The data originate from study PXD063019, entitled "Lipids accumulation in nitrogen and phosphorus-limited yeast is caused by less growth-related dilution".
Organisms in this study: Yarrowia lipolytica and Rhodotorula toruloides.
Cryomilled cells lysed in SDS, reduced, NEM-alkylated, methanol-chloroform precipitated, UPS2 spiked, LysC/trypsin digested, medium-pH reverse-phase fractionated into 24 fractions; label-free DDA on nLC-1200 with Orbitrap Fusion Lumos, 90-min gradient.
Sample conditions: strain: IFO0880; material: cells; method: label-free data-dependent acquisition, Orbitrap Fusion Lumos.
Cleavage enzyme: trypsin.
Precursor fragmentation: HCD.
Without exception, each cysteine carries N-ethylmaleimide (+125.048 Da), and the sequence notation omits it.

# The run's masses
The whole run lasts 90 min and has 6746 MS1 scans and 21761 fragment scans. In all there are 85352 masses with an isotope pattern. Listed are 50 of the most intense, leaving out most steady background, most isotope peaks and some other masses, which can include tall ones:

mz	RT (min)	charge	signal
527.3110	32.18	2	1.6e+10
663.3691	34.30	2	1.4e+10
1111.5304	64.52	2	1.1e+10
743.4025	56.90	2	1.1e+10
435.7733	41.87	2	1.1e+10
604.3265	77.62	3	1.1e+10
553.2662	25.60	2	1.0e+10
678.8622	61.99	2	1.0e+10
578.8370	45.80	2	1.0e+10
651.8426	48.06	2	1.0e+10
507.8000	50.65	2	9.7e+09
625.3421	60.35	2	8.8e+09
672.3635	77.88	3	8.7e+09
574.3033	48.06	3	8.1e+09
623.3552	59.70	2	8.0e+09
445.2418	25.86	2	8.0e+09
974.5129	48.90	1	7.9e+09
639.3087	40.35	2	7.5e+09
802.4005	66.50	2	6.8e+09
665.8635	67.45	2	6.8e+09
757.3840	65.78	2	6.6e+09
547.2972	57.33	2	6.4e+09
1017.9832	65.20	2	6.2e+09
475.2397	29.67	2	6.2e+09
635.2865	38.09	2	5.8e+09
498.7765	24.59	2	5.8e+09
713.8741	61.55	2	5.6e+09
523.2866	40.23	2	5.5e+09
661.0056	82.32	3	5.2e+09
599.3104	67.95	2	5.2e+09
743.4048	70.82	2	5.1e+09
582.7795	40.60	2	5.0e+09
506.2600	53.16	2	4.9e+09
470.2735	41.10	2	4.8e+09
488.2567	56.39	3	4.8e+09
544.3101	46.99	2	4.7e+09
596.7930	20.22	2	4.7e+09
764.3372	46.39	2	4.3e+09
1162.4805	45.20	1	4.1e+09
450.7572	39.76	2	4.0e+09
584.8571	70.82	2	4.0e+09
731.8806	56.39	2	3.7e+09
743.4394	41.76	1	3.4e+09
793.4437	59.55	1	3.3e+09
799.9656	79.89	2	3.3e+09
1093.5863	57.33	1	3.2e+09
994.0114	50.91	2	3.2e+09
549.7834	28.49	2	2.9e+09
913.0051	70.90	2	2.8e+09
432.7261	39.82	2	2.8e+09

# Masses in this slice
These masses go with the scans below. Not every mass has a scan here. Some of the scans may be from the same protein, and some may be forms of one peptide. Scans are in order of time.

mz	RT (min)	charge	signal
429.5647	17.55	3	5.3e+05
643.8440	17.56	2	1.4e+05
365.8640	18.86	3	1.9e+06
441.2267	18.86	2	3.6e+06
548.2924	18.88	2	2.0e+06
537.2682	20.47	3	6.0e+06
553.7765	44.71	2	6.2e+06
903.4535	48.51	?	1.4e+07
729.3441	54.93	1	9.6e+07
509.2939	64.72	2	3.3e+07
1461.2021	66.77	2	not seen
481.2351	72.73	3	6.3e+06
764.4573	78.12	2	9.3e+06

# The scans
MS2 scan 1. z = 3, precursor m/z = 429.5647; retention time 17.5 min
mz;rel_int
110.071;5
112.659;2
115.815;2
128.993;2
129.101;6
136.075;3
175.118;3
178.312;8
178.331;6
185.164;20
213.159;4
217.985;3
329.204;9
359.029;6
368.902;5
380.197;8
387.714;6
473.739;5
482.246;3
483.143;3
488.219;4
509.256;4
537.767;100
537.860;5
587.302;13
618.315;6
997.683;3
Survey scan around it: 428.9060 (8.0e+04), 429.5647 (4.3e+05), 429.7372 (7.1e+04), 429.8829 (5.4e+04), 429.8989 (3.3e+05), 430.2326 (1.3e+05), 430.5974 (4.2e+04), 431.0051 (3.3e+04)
Peak identities: y1 175.118 | a2 185.164 | b2 213.159 | y7^2+ 387.714 | y9^2+ 473.739 | y10^2+ 509.256 | y11^2+ 537.767 | y12^2+ 587.302 | y6 618.315
Assignment: LVGAGDRPASSTR, probability 99%
Source protein: Autophagy-related protein 18 (Rt10032_c09g4064, A0A511KI58)

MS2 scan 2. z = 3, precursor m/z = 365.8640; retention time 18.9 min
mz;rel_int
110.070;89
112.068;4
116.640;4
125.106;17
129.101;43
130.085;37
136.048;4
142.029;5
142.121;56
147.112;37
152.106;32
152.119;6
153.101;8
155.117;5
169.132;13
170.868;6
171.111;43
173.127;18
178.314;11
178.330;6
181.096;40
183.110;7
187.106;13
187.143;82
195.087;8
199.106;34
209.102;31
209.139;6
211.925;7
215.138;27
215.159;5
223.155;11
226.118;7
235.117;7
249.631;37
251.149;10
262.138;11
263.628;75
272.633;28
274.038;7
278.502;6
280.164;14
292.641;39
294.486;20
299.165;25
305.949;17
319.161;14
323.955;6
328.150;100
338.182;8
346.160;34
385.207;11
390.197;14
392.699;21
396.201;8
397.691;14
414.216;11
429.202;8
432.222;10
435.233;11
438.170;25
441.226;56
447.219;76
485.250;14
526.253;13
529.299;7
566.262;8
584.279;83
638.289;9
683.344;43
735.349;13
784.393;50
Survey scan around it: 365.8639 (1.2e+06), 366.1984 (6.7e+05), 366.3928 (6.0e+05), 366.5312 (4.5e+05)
Peak identities: H immonium 110.070 | y1-H2O 129.101 | y1-NH3 130.085 | y1 147.112 | int. TP-CO 171.111 | int. TP-H2O 181.096 | a2 187.143 | int. HG 195.087 | int. TP 199.106 | b2 215.138 | y2 262.138 | y6^2+ 292.641 | y9^3+ 294.486 | y3 319.161 | int. TVH 338.182 | y4 390.197 | y8^2+ 392.699 | y5-H2O 429.202 | y9-H2O^2+ 432.222 | int. PTVH 435.233 | y9^2+ 441.226 | y5 447.219 | y6-H2O 566.262 | y6 584.279 | y7 683.344 | y8 784.393
Assignment: LTPTVHGAGDK, probability 99%
Source protein: NAD-dependent epimerase/dehydratase (Rt10032_c12g4730, A0A511KK21)

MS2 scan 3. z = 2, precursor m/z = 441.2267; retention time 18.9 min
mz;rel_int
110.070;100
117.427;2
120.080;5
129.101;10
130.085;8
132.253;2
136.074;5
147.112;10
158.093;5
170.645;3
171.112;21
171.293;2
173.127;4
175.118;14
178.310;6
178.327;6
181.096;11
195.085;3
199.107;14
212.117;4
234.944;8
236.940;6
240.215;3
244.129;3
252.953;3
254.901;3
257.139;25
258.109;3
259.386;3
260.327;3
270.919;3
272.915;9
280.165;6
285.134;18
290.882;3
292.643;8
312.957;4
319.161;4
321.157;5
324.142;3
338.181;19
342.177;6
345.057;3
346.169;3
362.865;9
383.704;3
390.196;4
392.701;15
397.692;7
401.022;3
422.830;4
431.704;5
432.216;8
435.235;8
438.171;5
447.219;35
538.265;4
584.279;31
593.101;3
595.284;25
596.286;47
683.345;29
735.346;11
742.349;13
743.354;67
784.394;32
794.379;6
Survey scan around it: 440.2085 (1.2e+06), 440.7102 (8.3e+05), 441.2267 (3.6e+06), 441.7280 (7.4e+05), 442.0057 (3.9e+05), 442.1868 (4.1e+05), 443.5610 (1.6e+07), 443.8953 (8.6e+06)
Compared with scan 2, this peptide measures about 214.13 Da lighter. The two peak together, so the shorter may have broken off the longer in the ion source. Shared peaks include that scan's y3, y4, y5, y6, y6^2+, y7, y8 and y8^2+.
Peak identities: H immonium 110.070 | y1-H2O 129.101 | y1-NH3 130.085 | y1 147.112 | a2 171.112 | b2-H2O 181.096 | int. HG 195.085 | b2 199.107 | y2-H2O 244.129 | b3-H2O 280.165 | y6^2+ 292.643 | y3 319.161 | int. TVH 338.181 | y7^2+ 342.177 | y4 390.196 | y8^2+ 392.701 | b4 435.235 | y5 447.219 | y6 584.279 | y7 683.345 | b8 735.346 | y8 784.394
Assignment: PTVHGAGDK, probability 99%
Source protein: NAD-dependent epimerase/dehydratase (Rt10032_c12g4730, A0A511KK21)

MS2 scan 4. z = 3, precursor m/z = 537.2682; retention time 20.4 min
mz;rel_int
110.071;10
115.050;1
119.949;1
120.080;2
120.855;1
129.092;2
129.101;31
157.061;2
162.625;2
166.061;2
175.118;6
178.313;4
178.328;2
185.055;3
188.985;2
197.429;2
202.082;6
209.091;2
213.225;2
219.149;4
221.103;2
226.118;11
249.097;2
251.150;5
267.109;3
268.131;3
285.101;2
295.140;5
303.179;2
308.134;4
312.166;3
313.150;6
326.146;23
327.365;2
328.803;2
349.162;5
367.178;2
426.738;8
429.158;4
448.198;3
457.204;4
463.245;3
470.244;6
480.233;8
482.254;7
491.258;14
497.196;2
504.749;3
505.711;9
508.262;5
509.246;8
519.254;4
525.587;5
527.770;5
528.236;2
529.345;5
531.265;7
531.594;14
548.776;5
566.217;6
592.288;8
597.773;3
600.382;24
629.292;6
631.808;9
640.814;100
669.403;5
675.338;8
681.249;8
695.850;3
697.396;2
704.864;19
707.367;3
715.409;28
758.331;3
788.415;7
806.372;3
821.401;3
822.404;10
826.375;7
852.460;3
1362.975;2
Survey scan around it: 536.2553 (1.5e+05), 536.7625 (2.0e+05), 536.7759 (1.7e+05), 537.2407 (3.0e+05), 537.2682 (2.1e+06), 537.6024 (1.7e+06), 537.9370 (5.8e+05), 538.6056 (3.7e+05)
Peak identities: H immonium 110.071 | y1 175.118 | b2-NH3 185.055 | b2 202.082 | int. EH-H2O 249.097 | int. EH 267.109 | y2 303.179 | b3-H2O 312.166 | b3-NH3 313.150 | y7^2+ 426.738 | int. PSDE 429.158 | b8^2+ 448.198 | y12^3+ 470.244 | y8-H2O^2+ 482.254 | y8^2+ 491.258 | b9-NH3^2+ 497.196 | b9^2+ 505.711 | y13^3+ 508.262 | y4 529.345 | precursor-H2O^3+ 531.265 | precursor-NH3^3+ 531.594 | y9^2+ 548.776 | int. PSDEH 566.217 | y10^2+ 592.288 | b11^2+ 597.773 | y5 600.382 | b6 629.292 | y11-H2O^2+ 631.808 | y11^2+ 640.814 | int. PSDEHD 681.249 | y12-H2O^2+ 695.850 | y6-H2O 697.396 | y12^2+ 704.864 | y6 715.409 | b7 758.331 | y7 852.460
Assignment: SNKPSDEHDALIQR, probability 99%
Source protein: ATP phosphoribosyltransferase (AAT19DRAFT_9888, A0A2T0A1B0)

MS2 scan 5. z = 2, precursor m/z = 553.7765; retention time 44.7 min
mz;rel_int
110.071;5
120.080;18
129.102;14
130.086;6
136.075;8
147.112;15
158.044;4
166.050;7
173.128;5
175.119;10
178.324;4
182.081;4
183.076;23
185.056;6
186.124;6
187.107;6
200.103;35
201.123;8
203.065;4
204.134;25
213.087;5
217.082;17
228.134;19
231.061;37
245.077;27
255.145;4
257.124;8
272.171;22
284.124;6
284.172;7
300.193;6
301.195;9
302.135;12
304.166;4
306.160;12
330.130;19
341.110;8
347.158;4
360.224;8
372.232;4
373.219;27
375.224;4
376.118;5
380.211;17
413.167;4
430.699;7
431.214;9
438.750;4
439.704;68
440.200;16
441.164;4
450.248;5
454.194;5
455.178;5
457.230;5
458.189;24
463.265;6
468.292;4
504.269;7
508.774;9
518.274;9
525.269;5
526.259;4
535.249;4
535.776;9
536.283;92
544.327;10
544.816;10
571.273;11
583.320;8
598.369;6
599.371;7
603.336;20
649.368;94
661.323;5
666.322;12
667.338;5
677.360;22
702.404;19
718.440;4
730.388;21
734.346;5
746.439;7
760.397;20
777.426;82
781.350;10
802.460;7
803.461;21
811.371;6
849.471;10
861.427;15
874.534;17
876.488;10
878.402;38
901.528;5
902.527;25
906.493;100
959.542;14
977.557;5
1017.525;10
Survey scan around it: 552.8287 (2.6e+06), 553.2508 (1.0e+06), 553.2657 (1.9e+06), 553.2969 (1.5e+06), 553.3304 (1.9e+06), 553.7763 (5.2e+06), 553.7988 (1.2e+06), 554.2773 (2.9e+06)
Peak identities: Y immonium 136.075 | y1 175.119 | a2 203.065 | b2 231.061 | y2-NH3 255.145 | y2 272.171 | a3 302.135 | b3 330.130 | y3 373.219 | y6-H2O^2+ 380.211 | y7^2+ 438.750 | b4-NH3 441.164 | b4 458.189 | y4-H2O 518.274 | y4 536.283 | b5 571.273 | y5 649.368 | y6-NH3 760.397 | y6 777.426 | y7 876.488
Assignment: N[Deamidated]DVQIYTPR, probability 98%
Source protein: Endoribonuclease YSH1 (FGENESH: predicted gene_6.457, A0A0K3CD56)

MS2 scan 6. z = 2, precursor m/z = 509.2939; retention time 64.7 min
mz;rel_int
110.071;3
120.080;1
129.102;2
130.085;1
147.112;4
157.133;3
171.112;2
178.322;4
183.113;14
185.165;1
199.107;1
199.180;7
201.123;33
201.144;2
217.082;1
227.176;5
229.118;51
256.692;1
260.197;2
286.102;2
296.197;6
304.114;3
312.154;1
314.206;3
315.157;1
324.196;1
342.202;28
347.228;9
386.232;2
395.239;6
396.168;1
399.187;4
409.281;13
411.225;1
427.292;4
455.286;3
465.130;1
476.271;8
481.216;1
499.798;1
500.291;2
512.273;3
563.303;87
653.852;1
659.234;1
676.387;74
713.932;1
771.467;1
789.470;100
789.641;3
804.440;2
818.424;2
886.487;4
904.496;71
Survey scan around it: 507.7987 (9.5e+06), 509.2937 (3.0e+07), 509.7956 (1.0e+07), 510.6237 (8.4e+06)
Peak identities: y1-H2O 129.102 | y1-NH3 130.085 | y1 147.112 | int. LL-CO 199.180 | a2 201.123 | int. SE 217.082 | int. LL 227.176 | b2 229.118 | y2 260.197 | int. SES-H2O 286.102 | int. SES 304.114 | a3 314.206 | b3-H2O 324.196 | b3 342.202 | y3 347.228 | y7-H2O^2+ 386.232 | y7^2+ 395.239 | a4 427.292 | b4 455.286 | y4 476.271 | precursor-H2O^2+ 500.291 | y5 563.303 | y6 676.387 | y7-H2O 771.467 | y7 789.470 | y8-H2O 886.487 | y8 904.496
Assignment: LDLLSESLK, probability 99%
Source protein: ATP phosphoribosyltransferase (AAT19DRAFT_9888, A0A2T0A1B0)

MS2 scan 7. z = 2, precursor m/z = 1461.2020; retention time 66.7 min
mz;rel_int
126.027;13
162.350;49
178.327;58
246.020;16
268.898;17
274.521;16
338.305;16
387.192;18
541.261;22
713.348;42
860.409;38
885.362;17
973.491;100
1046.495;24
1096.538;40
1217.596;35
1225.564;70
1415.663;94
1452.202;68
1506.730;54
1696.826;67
Peak identities: b4 387.192 | b6-H2O 541.261 | b8-H2O 713.348 | y8 860.409 | y9 973.491 | y19^2+ 1046.495 | b11 1096.538 | y23^2+ 1217.596 | b12 1225.564 | y13 1415.663 | precursor-H2O^2+ 1452.202 | b15 1506.730 | y16 1696.826
Assignment: [Acetyl]-SSAVTATAVHEEPALPTEDLPSSPETSR, probability 90%
Source protein: FGENESH: predicted gene_10.227 protein (FGENESH: predicted gene_10.227, A0A0K3CIN8)

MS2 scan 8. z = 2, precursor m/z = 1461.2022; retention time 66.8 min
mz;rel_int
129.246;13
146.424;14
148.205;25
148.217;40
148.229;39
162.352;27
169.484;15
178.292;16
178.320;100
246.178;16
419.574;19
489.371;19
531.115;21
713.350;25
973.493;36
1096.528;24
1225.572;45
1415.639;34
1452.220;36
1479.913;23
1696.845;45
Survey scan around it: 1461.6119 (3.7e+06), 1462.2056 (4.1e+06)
The same precursor as scan 7 and at about the same time. The peaks in common include scan 7's b11, b12, y9 and y16.
Peak identities: b8-H2O 713.350 | y9 973.493 | b11 1096.528 | b12 1225.572 | precursor-H2O^2+ 1452.220 | y16 1696.845
Assignment: [Acetyl]-SSAVTATAVHEEPALPTEDLPSSPETSR, probability 60%
Source protein: FGENESH: predicted gene_10.227 protein (FGENESH: predicted gene_10.227, A0A0K3CIN8), if the peptide is right

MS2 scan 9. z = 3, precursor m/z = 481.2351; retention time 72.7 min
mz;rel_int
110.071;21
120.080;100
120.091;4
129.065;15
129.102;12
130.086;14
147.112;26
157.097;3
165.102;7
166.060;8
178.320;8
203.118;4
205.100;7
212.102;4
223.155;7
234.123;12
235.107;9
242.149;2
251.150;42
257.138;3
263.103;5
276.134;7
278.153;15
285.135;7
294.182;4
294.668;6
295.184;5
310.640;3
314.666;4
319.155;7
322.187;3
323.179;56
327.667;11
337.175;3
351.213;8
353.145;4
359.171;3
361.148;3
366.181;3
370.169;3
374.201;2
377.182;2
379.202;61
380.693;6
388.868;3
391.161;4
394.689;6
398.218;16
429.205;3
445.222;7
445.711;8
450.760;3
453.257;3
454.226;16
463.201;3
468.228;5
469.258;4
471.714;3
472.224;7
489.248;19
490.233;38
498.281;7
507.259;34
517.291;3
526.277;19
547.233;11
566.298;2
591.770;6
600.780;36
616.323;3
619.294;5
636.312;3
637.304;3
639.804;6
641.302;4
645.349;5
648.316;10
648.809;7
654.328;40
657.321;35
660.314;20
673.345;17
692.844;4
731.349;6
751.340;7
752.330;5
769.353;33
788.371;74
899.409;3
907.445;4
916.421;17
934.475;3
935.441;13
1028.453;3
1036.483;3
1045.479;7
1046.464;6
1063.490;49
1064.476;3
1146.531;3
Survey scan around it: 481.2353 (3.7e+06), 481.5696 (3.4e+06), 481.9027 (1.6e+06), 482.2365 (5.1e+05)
Peak identities: H immonium 110.071 | F immonium 120.080 | b2 129.065 | y1-H2O 129.102 | y1-NH3 130.086 | y1 147.112 | int. LH-CO 223.155 | int. FD-CO 235.107 | b3 242.149 | int. LH 251.150 | int. HF-CO 257.138 | int. FD 263.103 | int. FQ 276.134 | y2 278.153 | int. HF 285.135 | y5-NH3^2+ 319.155 | int. ALH 322.187 | y5^2+ 327.667 | b6^2+ 337.175 | int. FQT-H2O 359.171 | int. FQT 377.182 | int. DFQ 391.161 | b7^2+ 394.689 | int. LHF 398.218 | b8^2+ 468.228 | int. ALHF 469.258 | y4-H2O 489.248 | y4-NH3 490.233 | a5 498.281 | y4 507.259 | b5 526.277 | y9-H2O^2+ 591.770 | y9^2+ 600.780 | y5-H2O 636.312 | y5-NH3 637.304 | a6 645.349 | y10-H2O^2+ 648.316 | y10-NH3^2+ 648.809 | y5 654.328 | y10^2+ 657.321 | b6 673.345 | y11^2+ 692.844 | y6-H2O 751.340 | y6-NH3 752.330 | y6 769.353 | b7 788.371 | a8 907.445 | y7 916.421 | b8 935.441 | b9-H2O 1045.479 | b9-NH3 1046.464 | b9 1063.490 | b10-H2O 1146.531
Assignment: GALHFFDFQTMK, probability 99%
Source protein: Autophagy-related protein 18 (Rt10032_c09g4064, A0A511KI58)

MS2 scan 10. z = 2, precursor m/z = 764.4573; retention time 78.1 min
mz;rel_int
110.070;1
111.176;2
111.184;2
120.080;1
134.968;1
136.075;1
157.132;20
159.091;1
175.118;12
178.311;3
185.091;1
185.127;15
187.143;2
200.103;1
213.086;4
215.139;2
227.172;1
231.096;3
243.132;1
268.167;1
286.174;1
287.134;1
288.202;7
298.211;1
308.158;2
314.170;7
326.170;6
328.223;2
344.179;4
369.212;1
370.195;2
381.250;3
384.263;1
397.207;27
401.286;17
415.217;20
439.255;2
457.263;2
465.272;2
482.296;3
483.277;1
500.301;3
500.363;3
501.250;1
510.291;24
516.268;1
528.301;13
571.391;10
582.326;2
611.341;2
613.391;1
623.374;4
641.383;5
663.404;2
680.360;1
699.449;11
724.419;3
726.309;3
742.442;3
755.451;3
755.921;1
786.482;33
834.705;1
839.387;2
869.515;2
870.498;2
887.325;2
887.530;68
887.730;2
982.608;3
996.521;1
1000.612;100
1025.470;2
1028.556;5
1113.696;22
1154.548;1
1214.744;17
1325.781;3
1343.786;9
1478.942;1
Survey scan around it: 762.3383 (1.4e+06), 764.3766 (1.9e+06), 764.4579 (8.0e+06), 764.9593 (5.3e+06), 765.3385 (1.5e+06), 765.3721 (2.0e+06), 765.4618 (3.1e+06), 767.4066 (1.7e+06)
Peak identities: a2 157.132 | y1 175.118 | b2 185.127 | int. TI-CO 187.143 | int. QA 200.103 | int. ET-H2O 213.086 | int. TI 215.139 | int. ET 231.096 | int. IE 243.132 | a3 286.174 | int. SQA 287.134 | y2 288.202 | b3 314.170 | int. IET-H2O 326.170 | int. TIL 328.223 | int. IET 344.179 | y3-NH3 384.263 | b4-H2O 397.207 | y3 401.286 | b4 415.217 | int. IETI 457.263 | b5-H2O 510.291 | b5 528.301 | y5 571.391 | a6 613.391 | b6-H2O 623.374 | b6 641.383 | y6 699.449 | b7-H2O 724.419 | precursor-H2O^2+ 755.451 | y7 786.482 | y8-H2O 869.515 | y8-NH3 870.498 | y8 887.530 | y9-H2O 982.608 | y9 1000.612 | b10 1028.556 | y10 1113.696 | y11 1214.744 | y12-H2O 1325.781 | y12 1343.786
Assignment: AIETILTSQAVLIR, probability 99%
Source protein: ATP phosphoribosyltransferase (AAT19DRAFT_9888, A0A2T0A1B0)

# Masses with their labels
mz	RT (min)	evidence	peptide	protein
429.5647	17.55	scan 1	LVGAGDRPASSTR	Autophagy-related protein 18 (A0A511KI58)
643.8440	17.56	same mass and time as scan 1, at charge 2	LVGAGDRPASSTR	Autophagy-related protein 18 (A0A511KI58)
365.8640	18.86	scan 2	LTPTVHGAGDK	NAD-dependent epimerase/dehydratase (A0A511KK21)
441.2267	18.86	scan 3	PTVHGAGDK	NAD-dependent epimerase/dehydratase (A0A511KK21)
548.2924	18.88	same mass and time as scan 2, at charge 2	LTPTVHGAGDK	NAD-dependent epimerase/dehydratase (A0A511KK21)
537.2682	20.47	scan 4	SNKPSDEHDALIQR	ATP phosphoribosyltransferase (A0A2T0A1B0)
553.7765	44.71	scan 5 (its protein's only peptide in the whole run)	N[Deamidated]DVQIYTPR	Endoribonuclease YSH1 (A0A0K3CD56) (rests on one peptide)
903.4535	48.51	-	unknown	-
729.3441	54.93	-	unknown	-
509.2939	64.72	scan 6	LDLLSESLK	ATP phosphoribosyltransferase (A0A2T0A1B0)
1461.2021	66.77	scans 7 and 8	[Acetyl]-SSAVTATAVHEEPALPTEDLPSSPETSR	FGENESH: predicted gene_10.227 protein (A0A0K3CIN8)
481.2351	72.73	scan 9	GALHFFDFQTMK	Autophagy-related protein 18 (A0A511KI58)
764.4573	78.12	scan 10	AIETILTSQAVLIR	ATP phosphoribosyltransferase (A0A2T0A1B0)

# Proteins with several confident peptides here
- Scans 1 and 9: 2 peptides of Autophagy-related protein 18 (Rt10032_c09g4064, A0A511KI58). These scans cover residues 70-82 and 1063-1074 of its 1447 residues.
- Scans 2 and 3: 2 peptides of NAD-dependent epimerase/dehydratase (Rt10032_c12g4730, A0A511KK21). These scans cover residues 163-173 of its 301 residues.
- Scans 4, 6 and 10: 3 peptides of ATP phosphoribosyltransferase (AAT19DRAFT_9888, A0A2T0A1B0). These scans cover residues 2-10 and 190-217 of its 303 residues.